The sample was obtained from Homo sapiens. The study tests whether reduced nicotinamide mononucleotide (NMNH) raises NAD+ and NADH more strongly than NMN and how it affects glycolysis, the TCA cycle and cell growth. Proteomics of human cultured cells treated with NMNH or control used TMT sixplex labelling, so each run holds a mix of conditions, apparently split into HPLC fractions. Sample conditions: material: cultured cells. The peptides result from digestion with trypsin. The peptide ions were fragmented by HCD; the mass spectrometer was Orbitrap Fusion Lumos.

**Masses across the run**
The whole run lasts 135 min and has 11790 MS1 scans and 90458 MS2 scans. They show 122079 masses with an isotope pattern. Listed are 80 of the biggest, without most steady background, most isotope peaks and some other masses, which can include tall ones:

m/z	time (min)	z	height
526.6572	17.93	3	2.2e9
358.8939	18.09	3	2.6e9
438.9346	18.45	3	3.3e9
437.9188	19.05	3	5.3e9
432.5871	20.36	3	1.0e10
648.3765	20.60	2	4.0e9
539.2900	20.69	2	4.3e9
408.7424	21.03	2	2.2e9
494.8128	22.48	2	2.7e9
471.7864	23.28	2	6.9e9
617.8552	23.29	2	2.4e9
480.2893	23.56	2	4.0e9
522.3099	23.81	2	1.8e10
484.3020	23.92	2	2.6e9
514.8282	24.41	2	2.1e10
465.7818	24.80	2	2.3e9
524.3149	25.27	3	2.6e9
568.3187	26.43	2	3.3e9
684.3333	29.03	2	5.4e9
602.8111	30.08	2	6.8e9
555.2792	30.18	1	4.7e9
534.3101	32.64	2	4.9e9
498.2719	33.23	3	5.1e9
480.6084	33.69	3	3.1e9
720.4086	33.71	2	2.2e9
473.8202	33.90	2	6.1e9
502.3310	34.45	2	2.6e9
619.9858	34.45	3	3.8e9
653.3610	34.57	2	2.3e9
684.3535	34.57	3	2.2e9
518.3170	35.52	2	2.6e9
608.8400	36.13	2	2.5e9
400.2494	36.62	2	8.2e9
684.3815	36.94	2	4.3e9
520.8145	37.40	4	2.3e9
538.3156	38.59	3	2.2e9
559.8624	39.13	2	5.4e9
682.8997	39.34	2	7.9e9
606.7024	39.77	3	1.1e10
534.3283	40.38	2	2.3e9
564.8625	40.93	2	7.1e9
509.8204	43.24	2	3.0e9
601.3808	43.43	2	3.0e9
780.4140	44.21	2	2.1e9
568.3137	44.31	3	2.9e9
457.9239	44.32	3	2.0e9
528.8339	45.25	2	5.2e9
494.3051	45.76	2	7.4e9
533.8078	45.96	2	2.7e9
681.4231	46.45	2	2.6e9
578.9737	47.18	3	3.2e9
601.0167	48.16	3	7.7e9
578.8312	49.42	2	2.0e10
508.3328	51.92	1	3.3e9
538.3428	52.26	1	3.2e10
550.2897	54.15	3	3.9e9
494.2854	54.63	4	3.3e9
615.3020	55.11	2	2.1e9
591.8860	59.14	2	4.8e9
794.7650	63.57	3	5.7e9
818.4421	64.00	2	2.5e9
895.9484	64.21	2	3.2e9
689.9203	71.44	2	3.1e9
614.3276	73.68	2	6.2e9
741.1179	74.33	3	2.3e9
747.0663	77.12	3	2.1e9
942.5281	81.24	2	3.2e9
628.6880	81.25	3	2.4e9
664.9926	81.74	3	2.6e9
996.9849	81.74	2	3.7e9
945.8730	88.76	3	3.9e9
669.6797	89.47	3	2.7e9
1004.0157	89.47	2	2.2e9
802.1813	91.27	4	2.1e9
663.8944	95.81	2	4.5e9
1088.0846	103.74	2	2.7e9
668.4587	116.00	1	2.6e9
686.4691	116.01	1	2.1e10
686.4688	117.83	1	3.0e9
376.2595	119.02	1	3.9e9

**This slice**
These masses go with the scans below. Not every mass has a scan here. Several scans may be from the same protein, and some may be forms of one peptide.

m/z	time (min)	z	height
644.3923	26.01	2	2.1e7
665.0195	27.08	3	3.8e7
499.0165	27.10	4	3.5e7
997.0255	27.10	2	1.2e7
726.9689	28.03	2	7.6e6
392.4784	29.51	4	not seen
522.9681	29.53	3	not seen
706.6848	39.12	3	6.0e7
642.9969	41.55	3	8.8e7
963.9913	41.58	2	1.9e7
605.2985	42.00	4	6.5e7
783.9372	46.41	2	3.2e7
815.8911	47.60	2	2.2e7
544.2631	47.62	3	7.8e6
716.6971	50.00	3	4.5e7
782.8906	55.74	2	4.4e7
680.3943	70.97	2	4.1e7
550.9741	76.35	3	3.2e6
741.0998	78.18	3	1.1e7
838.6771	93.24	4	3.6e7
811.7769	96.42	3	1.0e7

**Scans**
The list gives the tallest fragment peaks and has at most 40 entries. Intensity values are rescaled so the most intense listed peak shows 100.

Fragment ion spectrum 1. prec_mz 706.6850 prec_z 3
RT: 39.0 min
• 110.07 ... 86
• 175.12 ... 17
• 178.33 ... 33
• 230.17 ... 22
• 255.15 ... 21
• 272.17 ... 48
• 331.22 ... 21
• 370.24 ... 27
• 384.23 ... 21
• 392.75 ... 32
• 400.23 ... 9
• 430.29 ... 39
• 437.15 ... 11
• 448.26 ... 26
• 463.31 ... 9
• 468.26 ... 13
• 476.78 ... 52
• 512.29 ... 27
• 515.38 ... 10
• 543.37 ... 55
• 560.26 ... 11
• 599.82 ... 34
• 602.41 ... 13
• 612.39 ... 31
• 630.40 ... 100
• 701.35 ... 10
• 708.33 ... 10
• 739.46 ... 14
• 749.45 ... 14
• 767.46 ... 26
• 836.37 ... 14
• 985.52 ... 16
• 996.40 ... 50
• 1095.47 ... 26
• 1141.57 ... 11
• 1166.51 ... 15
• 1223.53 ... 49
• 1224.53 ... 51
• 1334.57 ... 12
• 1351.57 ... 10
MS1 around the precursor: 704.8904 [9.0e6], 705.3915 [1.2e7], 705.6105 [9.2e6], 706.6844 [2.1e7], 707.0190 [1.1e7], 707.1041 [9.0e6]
Possible sequences:
1) [TMT6plex]-TVLSHQGAVC[Carbamidomethyl]EFC[Carbamidomethyl]QPR (99%)
Protein: DNA polymerase delta catalytic subunit (POLD1, P28340)
Assignments: H immonium = 110.07, y1 = 175.12, intact tag = 230.17, y2-NH3 = 255.15, y2 = 272.17, b1 = 331.22, b5^2 = 384.23, y3 = 400.23, b2 = 430.29, int(C[Carbamidomethyl]EF) = 437.15, b6^2 = 448.26, b7-NH3^2 = 468.26, b7^2 = 476.78, b8^2 = 512.29, a3 = 515.38, b3 = 543.37, y4 = 560.26, a4 = 602.41, b4-H2O = 612.39, b4 = 630.40, b5-H2O = 749.45, b5 = 767.46, y6 = 836.37, y7 = 996.40, y8 = 1095.47, y9 = 1166.51, y10 = 1223.53, y10 iso1 = 1224.53, y11-NH3 = 1334.57

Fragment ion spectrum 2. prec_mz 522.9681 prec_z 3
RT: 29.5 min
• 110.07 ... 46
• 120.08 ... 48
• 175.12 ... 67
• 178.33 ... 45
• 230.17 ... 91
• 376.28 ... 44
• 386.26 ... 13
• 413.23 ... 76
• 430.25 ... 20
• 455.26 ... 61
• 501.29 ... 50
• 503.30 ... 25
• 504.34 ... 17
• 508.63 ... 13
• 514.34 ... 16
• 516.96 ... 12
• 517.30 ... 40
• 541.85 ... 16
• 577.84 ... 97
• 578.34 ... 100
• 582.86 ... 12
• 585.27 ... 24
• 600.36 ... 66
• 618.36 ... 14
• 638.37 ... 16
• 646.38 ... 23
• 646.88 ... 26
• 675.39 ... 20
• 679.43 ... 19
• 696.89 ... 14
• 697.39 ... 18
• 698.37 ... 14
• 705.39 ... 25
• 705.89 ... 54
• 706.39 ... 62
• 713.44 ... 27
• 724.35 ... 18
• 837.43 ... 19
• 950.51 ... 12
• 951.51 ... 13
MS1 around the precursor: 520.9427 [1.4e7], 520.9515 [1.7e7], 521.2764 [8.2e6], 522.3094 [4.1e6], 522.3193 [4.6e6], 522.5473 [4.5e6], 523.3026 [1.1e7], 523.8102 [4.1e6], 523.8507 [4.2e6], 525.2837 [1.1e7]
Possible sequences:
1) [TMT6plex]-AEAVLLRGDHTR (99%)
Protein: DNA polymerase delta catalytic subunit (POLD1, P28340)
Assignments: H immonium = 110.07, y1 = 175.12, intact tag = 230.17, y3 = 413.23, b2 = 430.25, b3 = 501.29, precursor-H2O^3 = 516.96, precursor-NH3^3 = 517.30, b9^2 = 577.84, b9^2 iso1 = 578.34, y5 = 585.27, b4 = 600.36, b10^2 = 646.38, b10^2 iso1 = 646.88, b11^2 = 696.89, b11^2 iso1 = 697.39, b5 = 713.44, y6-NH3 = 724.35, y7-NH3 = 837.43, y8-NH3 = 950.51, y8-NH3 iso1 = 951.51

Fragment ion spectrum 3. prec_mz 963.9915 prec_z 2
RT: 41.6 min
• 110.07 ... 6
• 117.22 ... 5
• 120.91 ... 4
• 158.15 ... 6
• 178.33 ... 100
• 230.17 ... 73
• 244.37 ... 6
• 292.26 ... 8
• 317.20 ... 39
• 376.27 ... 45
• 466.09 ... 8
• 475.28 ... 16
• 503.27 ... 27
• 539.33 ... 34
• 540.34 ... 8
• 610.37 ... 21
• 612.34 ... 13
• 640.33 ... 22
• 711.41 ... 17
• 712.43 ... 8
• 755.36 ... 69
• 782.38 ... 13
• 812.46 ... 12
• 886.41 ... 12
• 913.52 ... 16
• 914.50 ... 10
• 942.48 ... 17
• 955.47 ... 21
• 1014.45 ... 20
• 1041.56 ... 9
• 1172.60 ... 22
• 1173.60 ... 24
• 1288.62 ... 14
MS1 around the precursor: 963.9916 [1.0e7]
Possible sequences:
1) [TMT6plex]-SWHDMQTTTAYK[TMT6plex] (99%)
Protein: Tumor protein D53 (TPD52L1, Q16890)
Assignments: H immonium = 110.07, intact tag = 230.17, b1 = 317.20, y1 = 376.27, a2 = 475.28, b2 = 503.27, y2 = 539.33, y3 = 610.37, a3 = 612.34, b3 = 640.33, y4 = 711.41, b4 = 755.36, y5 = 812.46, b5 = 886.41, y6 = 913.52, precursor-NH3^2 = 955.47, b6 = 1014.45, y7 = 1041.56, y8 = 1172.60, y8 iso1 = 1173.60

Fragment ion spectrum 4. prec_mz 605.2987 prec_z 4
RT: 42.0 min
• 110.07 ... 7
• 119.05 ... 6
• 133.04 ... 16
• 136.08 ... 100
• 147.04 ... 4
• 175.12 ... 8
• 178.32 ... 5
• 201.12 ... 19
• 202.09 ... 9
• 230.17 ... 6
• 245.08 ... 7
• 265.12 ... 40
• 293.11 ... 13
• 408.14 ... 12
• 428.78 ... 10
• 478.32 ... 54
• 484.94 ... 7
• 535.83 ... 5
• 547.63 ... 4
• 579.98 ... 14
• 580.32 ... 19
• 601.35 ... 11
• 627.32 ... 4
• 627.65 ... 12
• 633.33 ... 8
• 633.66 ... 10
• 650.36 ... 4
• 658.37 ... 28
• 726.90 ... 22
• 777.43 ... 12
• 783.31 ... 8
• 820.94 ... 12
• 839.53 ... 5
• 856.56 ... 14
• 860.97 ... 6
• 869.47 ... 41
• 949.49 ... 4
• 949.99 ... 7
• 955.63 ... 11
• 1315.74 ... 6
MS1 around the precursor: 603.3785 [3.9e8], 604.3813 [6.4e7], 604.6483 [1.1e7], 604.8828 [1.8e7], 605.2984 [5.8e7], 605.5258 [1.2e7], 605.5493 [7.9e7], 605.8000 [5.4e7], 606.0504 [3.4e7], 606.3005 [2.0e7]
Possible sequences:
1) YEDIC[Carbamidomethyl]PSTHNMDVPNIK[TMT6plex]R (99%)
Protein: Eukaryotic translation initiation factor 5A-1 (EIF5A, P63241) (or a close relative)
Assignments: H immonium = 110.07, C(cam) immonium = 133.04, Y immonium = 136.08, y1 = 175.12, intact tag = 230.17, int(ED) = 245.08, a2 = 265.12, b2 = 293.11, b3 = 408.14, y5^2 = 428.78, y6^2 = 478.32, y10^3 = 484.94, y7^2 = 535.83, y12^3 = 547.63, y13^3 = 579.98, y13^3 iso1 = 580.32, y8^2 = 601.35, y14^3 = 633.33, y14^3 iso1 = 633.66, y9^2 = 658.37, y10^2 = 726.90, y11^2 = 777.43, y12^2 = 820.94, y5-NH3 = 839.53, y5 = 856.56, y13^2 = 869.47, y14^2 = 949.49, y14^2 iso1 = 949.99, y6 = 955.63, y9 = 1315.74

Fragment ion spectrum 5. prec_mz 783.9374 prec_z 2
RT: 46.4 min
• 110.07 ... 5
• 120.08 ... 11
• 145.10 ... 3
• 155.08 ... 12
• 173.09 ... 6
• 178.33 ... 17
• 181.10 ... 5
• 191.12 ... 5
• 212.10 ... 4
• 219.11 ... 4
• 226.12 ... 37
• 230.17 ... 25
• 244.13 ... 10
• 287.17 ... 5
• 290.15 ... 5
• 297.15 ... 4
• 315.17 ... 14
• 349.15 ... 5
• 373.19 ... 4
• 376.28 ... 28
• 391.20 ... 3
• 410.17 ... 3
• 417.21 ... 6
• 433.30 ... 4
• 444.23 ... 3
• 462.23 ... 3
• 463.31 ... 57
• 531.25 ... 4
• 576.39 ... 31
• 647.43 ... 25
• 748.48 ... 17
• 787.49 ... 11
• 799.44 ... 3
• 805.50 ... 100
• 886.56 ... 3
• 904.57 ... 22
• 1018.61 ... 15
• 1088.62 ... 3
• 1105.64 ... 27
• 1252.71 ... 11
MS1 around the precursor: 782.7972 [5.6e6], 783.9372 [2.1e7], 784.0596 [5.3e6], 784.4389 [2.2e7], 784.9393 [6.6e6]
Possible sequences:
1) ATAAFSNVGTAISK[TMT6plex] (99%)
Protein: Tumor protein D53 (TPD52L1, Q16890)
Assignments: F immonium = 120.08, a2 = 145.10, b2-H2O = 155.08, b2 = 173.09, int(AF-CO) = 191.12, int(AF) = 219.11, b3-H2O = 226.12, intact tag = 230.17, b3 = 244.13, a4 = 287.17, int(AAF) = 290.15, b4-H2O = 297.15, b4 = 315.17, int(FSN) = 349.15, y1 = 376.28, int(TAAF) = 391.20, b5-H2O = 444.23, b5 = 462.23, y2 = 463.31, b6-H2O = 531.25, y3 = 576.39, y4 = 647.43, y5 = 748.48, y6-H2O = 787.49, y6 = 805.50, y7 = 904.57, y8 = 1018.61, y9-NH3 = 1088.62, y9 = 1105.64, y10 = 1252.71

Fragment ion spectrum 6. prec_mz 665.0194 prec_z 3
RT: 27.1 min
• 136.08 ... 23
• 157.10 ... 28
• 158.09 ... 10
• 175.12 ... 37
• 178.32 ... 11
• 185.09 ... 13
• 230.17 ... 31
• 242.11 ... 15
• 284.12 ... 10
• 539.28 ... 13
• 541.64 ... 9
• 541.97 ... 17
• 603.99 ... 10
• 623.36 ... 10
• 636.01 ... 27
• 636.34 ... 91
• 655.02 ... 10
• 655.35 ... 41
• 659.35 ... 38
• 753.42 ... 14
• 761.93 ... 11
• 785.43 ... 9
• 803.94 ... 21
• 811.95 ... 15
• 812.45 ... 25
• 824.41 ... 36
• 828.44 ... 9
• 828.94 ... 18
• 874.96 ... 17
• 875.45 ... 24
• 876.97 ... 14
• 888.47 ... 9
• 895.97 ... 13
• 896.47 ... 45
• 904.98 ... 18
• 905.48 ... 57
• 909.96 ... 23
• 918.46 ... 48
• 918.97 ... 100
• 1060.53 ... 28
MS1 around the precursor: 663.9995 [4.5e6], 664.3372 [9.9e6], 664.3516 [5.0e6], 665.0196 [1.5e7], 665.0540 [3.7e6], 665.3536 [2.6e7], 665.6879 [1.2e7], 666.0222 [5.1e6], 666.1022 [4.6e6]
Possible sequences:
1) SPGETSK[TMT6plex]PRPFAGGGYR (90%)
Protein: NSFL1 cofactor p47 (NSFL1C, Q9UNZ2)
Assignments: Y immonium = 136.08, a2 = 157.10, y1-NH3 = 158.09, y1 = 175.12, b2 = 185.09, intact tag = 230.17, b3 = 242.11, int(PGE) = 284.12, y10^2 = 539.28, y16^3 = 636.01, precursor-NH3^3 = 659.35, y13^2 = 811.95, y13^2 iso1 = 812.45, y8 = 824.41, b15^2 = 828.44, y15-H2O^2 = 895.97, y15-NH3^2 = 896.47, y15^2 = 904.98, b16^2 = 909.96, y10-NH3 = 1060.53

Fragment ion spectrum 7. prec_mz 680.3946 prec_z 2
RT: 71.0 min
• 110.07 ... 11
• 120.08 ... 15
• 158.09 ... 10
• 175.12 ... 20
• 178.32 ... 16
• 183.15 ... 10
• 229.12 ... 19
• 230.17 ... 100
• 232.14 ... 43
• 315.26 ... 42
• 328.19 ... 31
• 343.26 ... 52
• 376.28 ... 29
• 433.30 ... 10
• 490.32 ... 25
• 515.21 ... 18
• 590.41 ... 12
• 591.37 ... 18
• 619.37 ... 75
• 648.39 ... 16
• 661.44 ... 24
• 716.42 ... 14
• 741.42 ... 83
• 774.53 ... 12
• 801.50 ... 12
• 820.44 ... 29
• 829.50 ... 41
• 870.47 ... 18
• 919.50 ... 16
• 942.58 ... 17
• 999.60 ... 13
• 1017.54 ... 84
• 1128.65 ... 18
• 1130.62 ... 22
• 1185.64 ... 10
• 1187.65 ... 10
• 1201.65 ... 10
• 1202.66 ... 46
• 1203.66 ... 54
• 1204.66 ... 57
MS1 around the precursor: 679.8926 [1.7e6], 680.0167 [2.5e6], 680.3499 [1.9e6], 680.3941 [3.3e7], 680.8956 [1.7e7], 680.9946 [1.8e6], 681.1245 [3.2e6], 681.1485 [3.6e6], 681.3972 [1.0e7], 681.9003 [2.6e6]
Possible sequences:
1) [TMT6plex]-IFEPILGEGR (99%)
Protein: DNA polymerase delta catalytic subunit (POLD1, P28340)
Assignments: F immonium = 120.08, y1-NH3 = 158.09, y1 = 175.12, intact tag = 230.17, y2 = 232.14, a1 = 315.26, b1 = 343.26, b2 = 490.32, a3 = 591.37, b3 = 619.37, b4 = 716.42, y7 = 741.42, a5 = 801.50, b5 = 829.50, y8 = 870.47, b6 = 942.58, b7 = 999.60, y9 = 1017.54, b8 = 1128.65

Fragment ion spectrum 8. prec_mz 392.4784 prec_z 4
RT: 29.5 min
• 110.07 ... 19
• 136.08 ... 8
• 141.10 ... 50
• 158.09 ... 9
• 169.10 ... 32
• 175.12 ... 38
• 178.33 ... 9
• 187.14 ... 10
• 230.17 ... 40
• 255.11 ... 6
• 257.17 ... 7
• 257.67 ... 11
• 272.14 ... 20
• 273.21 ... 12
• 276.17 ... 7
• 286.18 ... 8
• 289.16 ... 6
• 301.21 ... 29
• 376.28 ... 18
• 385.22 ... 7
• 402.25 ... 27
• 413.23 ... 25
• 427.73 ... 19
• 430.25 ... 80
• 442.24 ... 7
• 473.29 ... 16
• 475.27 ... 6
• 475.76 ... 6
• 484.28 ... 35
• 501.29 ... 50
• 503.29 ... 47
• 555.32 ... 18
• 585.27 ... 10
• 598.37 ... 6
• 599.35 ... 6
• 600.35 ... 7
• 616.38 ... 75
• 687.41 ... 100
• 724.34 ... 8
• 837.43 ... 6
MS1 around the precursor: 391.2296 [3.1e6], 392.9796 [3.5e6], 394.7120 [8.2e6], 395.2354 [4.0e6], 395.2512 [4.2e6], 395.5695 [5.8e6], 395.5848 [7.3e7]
Same neutral mass as scan 2, at another charge and at about the same time. The peaks in common include that scan's b2, b3, b4, y1, y3 and y5.
Possible sequences:
1) [TMT6plex]-AEAVLLRGDHTR (99%)
Protein: DNA polymerase delta catalytic subunit (POLD1, P28340)
Assignments: H immonium = 110.07, y1-NH3 = 158.09, y1 = 175.12, intact tag = 230.17, a1 = 273.21, y2 = 276.17, b1 = 301.21, a2 = 402.25, y3 = 413.23, y7^2 = 427.73, b2 = 430.25, int(LRGD) = 442.24, a3 = 473.29, y8-H2O^2 = 475.27, y8-NH3^2 = 475.76, y8^2 = 484.28, b3 = 501.29, y5 = 585.27, b4 = 600.35, y6-NH3 = 724.34, y7-NH3 = 837.43

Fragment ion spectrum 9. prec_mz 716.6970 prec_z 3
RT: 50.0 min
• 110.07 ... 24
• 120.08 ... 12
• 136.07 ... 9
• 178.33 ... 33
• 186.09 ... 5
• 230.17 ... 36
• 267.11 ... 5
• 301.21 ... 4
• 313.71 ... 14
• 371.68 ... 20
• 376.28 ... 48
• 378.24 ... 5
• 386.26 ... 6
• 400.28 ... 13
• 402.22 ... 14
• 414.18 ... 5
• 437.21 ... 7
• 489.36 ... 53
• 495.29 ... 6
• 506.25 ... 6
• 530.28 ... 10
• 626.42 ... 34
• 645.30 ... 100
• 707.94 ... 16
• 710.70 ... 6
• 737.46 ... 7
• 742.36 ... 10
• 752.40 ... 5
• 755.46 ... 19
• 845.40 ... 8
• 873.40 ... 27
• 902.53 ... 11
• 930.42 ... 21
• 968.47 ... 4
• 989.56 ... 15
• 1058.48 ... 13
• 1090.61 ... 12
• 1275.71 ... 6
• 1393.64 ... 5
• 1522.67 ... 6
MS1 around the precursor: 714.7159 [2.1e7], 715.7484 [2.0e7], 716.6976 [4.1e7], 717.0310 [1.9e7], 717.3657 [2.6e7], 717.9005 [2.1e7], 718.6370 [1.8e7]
Possible sequences:
1) [TMT6plex]-GDQDPMGQTSFEHLK[TMT6plex] (99%)
Protein: Putative protein-lysine deacylase ABHD14B (ABHD14B, Q96IU4)
Assignments: H immonium = 110.07, F immonium = 120.08, int(GQ) = 186.09, intact tag = 230.17, int(EH) = 267.11, y3^2 = 313.71, y1 = 376.28, y4^2 = 378.24, b2 = 402.22, int(FEH) = 414.18, y2 = 489.36, y6^2 = 495.29, b3 = 530.28, y3 = 626.42, b4 = 645.30, y4-H2O = 737.46, b5 = 742.36, y11^2 = 752.40, y4 = 755.46, a6 = 845.40, b6 = 873.40, y5 = 902.53, b7 = 930.42, y6 = 989.56, b8 = 1058.48, y7 = 1090.61, b11 = 1393.64, b12 = 1522.67

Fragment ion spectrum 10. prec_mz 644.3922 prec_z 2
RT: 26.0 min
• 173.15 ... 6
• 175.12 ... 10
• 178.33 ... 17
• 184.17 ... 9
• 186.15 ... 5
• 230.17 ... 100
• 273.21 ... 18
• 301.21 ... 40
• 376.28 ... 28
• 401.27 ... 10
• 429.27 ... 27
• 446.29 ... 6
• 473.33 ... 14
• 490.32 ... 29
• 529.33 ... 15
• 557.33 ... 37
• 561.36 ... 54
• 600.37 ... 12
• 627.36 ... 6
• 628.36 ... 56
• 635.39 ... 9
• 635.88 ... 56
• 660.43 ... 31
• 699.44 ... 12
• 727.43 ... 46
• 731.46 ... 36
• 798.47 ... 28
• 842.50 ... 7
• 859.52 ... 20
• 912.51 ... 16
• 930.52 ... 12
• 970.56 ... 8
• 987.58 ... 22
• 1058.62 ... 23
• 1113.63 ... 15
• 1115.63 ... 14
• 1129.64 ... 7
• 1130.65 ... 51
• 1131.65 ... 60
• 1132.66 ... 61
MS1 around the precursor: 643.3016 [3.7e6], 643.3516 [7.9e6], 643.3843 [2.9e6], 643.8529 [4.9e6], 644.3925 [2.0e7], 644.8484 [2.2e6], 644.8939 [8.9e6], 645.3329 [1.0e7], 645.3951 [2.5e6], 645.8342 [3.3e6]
Possible sequences:
1) [TMT6plex]-AQQAVANK[TMT6plex] (99%)
Protein: Double-stranded RNA-binding protein Staufen homolog 2 (STAU2, Q9NUL3)
Assignments: intact tag = 230.17, a1 = 273.21, b1 = 301.21, y1 = 376.28, a2 = 401.27, b2 = 429.27, y2 = 490.32, a3 = 529.33, b3 = 557.33, y3 = 561.36, a4 = 600.37, b4 = 628.36, precursor-H2O^2 = 635.39, precursor-NH3^2 = 635.88, y4 = 660.43, a5 = 699.44, b5 = 727.43, y5 = 731.46, b6 = 798.47, y6-NH3 = 842.50, y6 = 859.52, b7 = 912.51, y7-NH3 = 970.56, y7 = 987.58

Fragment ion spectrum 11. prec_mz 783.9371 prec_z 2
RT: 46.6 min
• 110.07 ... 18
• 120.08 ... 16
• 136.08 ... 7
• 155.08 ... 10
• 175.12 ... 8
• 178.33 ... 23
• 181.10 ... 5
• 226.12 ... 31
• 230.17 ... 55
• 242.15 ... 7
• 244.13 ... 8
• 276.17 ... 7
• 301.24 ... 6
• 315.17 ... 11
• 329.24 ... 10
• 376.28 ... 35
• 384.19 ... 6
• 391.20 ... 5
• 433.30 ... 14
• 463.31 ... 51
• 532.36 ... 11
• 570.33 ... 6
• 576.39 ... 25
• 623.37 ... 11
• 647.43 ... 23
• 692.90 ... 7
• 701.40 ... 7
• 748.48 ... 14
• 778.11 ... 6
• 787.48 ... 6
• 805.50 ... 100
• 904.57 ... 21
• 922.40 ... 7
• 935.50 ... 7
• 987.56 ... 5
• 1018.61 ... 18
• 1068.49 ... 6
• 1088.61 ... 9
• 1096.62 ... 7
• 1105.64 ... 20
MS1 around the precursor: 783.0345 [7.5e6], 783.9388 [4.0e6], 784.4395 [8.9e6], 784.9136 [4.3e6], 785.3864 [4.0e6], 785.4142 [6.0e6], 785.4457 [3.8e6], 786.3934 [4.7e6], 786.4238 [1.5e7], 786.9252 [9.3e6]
Same precursor as scan 5 and at about the same time. Recurring here: that scan's y2, y3, y4, y5, y6, y7, y8 and y9.
Possible sequences:
1) ATAAFSNVGTAISK[TMT6plex] (99%)
Protein: Tumor protein D53 (TPD52L1, Q16890)
Assignments: F immonium = 120.08, b2-H2O = 155.08, b3-H2O = 226.12, intact tag = 230.17, b3 = 244.13, b4 = 315.17, y1 = 376.28, int(TAAF) = 391.20, y2 = 463.31, y3 = 576.39, y4 = 647.43, y5 = 748.48, y6 = 805.50, y7 = 904.57, y8 = 1018.61, y9-NH3 = 1088.61, y9 = 1105.64

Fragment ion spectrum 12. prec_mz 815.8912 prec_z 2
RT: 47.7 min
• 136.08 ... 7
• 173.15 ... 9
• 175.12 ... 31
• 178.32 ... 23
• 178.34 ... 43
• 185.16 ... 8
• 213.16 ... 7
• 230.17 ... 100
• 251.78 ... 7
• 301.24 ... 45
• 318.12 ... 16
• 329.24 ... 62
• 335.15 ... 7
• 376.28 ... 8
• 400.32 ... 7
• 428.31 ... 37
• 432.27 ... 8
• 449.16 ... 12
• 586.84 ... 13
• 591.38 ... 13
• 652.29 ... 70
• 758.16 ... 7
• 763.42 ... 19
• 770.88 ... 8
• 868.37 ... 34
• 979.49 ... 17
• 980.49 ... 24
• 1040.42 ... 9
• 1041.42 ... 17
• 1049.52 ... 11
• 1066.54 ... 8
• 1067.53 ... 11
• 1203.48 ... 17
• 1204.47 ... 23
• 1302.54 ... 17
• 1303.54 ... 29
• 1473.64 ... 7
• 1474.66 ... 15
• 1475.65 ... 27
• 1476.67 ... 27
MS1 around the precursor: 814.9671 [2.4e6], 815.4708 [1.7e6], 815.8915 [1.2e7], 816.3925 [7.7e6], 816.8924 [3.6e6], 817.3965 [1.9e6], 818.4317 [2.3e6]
Possible sequences:
1) [TMT6plex]-VVYGDTDSVMC[Carbamidomethyl]R (99%)
Protein: DNA polymerase delta catalytic subunit (POLD1, P28340)
Assignments: Y immonium = 136.08, y1 = 175.12, intact tag = 230.17, a1 = 301.24, y2-NH3 = 318.12, b1 = 329.24, y2 = 335.15, a2 = 400.32, b2 = 428.31, y3-NH3 = 449.16, b3 = 591.38, y5 = 652.29, b5 = 763.42, y7 = 868.37, b7 = 979.49, y9 = 1040.42, b8 = 1066.54, y10 = 1203.48, y11 = 1302.54

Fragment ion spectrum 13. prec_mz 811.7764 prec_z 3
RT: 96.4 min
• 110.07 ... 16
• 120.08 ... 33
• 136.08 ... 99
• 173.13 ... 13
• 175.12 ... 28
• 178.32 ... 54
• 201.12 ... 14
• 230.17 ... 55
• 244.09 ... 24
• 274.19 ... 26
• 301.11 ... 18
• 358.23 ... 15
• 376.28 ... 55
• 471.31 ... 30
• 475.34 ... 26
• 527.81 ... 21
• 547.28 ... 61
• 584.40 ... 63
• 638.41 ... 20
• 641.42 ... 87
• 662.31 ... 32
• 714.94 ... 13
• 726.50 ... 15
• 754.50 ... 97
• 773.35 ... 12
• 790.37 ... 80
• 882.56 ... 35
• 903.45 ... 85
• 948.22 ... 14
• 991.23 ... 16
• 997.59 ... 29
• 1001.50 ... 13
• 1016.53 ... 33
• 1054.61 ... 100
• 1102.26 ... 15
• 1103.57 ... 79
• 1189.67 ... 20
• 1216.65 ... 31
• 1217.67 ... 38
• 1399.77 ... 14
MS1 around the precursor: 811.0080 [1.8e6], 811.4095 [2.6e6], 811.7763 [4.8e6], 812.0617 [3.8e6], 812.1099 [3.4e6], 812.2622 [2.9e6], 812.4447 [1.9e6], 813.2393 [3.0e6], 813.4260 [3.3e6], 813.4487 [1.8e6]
Possible sequences:
1) [TMT6plex]-QLIGIQDGYLSLLQDSGEVR (99%)
Protein: Eukaryotic translation initiation factor 5A-1 (EIF5A, P63241)
Assignments: Y immonium = 136.08, int(LS-CO) = 173.13, y1 = 175.12, int(LS) = 201.12, intact tag = 230.17, int(QD) = 244.09, y2 = 274.19, int(QDG) = 301.11, b1 = 358.23, b2 = 471.31, y5 = 547.28, b3 = 584.40, b4 = 641.42, y6 = 662.31, a5 = 726.50, b5 = 754.50, y7 = 790.37, b6 = 882.56, y8 = 903.45, b7 = 997.59, y9 = 1016.53, b8 = 1054.61, y10 = 1103.57, a9 = 1189.67, y11 = 1216.65, b9 = 1217.67, b11-H2O = 1399.77

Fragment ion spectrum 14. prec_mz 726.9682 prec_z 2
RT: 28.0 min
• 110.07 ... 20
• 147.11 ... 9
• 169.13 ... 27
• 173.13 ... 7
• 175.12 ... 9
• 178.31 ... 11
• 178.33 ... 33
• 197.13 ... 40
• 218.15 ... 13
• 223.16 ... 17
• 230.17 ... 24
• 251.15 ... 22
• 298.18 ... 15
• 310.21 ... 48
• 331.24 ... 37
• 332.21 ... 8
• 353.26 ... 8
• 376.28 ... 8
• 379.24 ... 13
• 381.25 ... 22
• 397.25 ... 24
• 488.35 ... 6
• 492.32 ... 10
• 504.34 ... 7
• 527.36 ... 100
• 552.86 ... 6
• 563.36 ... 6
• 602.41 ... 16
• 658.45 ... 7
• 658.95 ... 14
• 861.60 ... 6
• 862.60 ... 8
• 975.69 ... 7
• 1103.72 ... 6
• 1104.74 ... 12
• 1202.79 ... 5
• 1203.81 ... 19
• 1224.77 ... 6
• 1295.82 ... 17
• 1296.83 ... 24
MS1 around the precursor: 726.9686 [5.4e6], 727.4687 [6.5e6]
Possible sequences:
1) HLVEIK[TMT6plex]QK[TMT6plex] (90%)
Protein: Tumor protein D53 (TPD52L1, Q16890)
Assignments: H immonium = 110.07, a2 = 223.16, intact tag = 230.17, b2 = 251.15, b3-H2O = 332.21, y1 = 376.28, y2 = 504.34, y7^2 = 658.45, y3 = 861.60, y5 = 1103.72, y6 = 1202.79

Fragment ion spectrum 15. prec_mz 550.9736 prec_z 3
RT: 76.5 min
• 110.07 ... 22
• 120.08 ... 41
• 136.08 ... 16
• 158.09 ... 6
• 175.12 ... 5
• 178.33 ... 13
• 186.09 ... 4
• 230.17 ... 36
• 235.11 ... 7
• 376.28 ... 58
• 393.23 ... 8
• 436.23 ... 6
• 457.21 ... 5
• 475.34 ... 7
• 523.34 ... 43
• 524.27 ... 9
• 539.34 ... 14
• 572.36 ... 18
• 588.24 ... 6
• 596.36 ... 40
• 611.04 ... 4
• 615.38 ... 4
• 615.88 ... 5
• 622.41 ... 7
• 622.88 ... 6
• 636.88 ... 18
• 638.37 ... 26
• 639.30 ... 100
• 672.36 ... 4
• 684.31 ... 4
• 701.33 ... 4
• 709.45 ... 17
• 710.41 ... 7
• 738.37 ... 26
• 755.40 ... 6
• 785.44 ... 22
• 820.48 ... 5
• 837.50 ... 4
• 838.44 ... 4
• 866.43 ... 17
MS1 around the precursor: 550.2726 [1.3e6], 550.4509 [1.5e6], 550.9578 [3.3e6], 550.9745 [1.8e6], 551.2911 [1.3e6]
Possible sequences:
1) NAAEAMLLQLGYK[TMT6plex] (99%)
Protein: Double-stranded RNA-binding protein Staufen homolog 2 (STAU2, Q9NUL3)
Assignments: Y immonium = 136.08, a2 = 158.09, b2 = 186.09, intact tag = 230.17, y1 = 376.28, b5 = 457.21, y2 = 539.34, b6 = 588.24, y3 = 596.36, b7-NH3 = 684.31, b7 = 701.33, y4 = 709.45, y5-NH3 = 820.48, y5 = 837.50

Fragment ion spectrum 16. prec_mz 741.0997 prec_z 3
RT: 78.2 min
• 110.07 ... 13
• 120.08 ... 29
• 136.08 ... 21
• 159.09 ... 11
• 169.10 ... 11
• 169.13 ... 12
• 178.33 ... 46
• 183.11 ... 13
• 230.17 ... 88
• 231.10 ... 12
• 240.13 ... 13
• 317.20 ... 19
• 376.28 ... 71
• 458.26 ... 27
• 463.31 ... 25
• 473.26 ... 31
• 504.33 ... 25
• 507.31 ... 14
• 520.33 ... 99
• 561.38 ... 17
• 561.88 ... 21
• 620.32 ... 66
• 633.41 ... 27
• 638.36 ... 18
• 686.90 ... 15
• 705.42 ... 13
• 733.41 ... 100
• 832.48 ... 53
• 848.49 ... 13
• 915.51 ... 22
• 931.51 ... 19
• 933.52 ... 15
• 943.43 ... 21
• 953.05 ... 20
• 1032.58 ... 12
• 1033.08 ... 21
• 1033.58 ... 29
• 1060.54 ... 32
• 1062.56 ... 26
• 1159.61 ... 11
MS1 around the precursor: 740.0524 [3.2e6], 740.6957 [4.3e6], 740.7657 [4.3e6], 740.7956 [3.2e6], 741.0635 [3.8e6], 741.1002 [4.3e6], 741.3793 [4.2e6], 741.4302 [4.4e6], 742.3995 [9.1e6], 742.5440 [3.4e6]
Possible sequences:
1) [TMT6plex]-SPNELVDDLFK[TMT6plex]GAK[TMT6plex] at M+1 (55%)
Protein: NSFL1 cofactor p47 (NSFL1C, Q9UNZ2), if the peptide is right
Assignments: F immonium = 120.08, intact tag = 230.17, b1 = 317.20, y1 = 376.28, y3 = 504.33, y6^2 = 561.38, y6^2 iso1 = 561.88

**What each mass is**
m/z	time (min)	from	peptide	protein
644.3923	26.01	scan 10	[TMT6plex]-AQQAVANK[TMT6plex]	STAU2
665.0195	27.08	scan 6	SPGETSK[TMT6plex]PRPFAGGGYR	NSFL1C
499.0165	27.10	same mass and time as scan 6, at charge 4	SPGETSK[TMT6plex]PRPFAGGGYR	NSFL1C
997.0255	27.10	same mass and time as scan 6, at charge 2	SPGETSK[TMT6plex]PRPFAGGGYR	NSFL1C
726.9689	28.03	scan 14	HLVEIK[TMT6plex]QK[TMT6plex]	TPD52L1
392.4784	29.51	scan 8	[TMT6plex]-AEAVLLRGDHTR	POLD1
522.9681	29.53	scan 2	[TMT6plex]-AEAVLLRGDHTR	POLD1
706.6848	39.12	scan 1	[TMT6plex]-TVLSHQGAVC[Carbamidomethyl]EFC[Carbamidomethyl]QPR	POLD1
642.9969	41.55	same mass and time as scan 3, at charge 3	[TMT6plex]-SWHDMQTTTAYK[TMT6plex]	TPD52L1
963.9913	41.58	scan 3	[TMT6plex]-SWHDMQTTTAYK[TMT6plex]	TPD52L1
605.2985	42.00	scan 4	YEDIC[Carbamidomethyl]PSTHNMDVPNIK[TMT6plex]R	EIF5A (or a close relative)
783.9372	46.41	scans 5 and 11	ATAAFSNVGTAISK[TMT6plex]	TPD52L1
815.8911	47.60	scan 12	[TMT6plex]-VVYGDTDSVMC[Carbamidomethyl]R	POLD1
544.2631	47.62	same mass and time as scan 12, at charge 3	[TMT6plex]-VVYGDTDSVMC[Carbamidomethyl]R	POLD1
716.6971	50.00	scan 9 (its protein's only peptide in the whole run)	[TMT6plex]-GDQDPMGQTSFEHLK[TMT6plex]	ABHD14B (rests on one peptide)
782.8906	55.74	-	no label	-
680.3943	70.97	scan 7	[TMT6plex]-IFEPILGEGR	POLD1
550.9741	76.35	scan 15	NAAEAMLLQLGYK[TMT6plex]	STAU2
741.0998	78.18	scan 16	[TMT6plex]-SPNELVDDLFK[TMT6plex]GAK[TMT6plex] at M+1 (uncertain)	NSFL1C, if the peptide is right
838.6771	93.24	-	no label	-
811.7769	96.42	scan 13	[TMT6plex]-QLIGIQDGYLSLLQDSGEVR	EIF5A

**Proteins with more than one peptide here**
- Scans 1, 2, 7, 8 and 12: 4 peptides of DNA polymerase delta catalytic subunit (POLD1, P28340). These scans cover residues 751-762, 969-990 and 1017-1032 of its 1107 residues.
- Scans 3, 5, 11 and 14: 3 peptides of Tumor protein D53 (TPD52L1, Q16890). These scans cover residues 63-70, 86-97 and 110-123 of its 204 residues.
- Scans 4 and 13: 2 peptides of Eukaryotic translation initiation factor 5A-1 (EIF5A, P63241). These scans cover residues 69-86 and 90-109 of its 154 residues. 1 of the peptides could also come from a close relative.
- Scans 10 and 15: 2 peptides of Double-stranded RNA-binding protein Staufen homolog 2 (STAU2, Q9NUL3). These scans cover residues 61-68 and 364-376 of its 570 residues.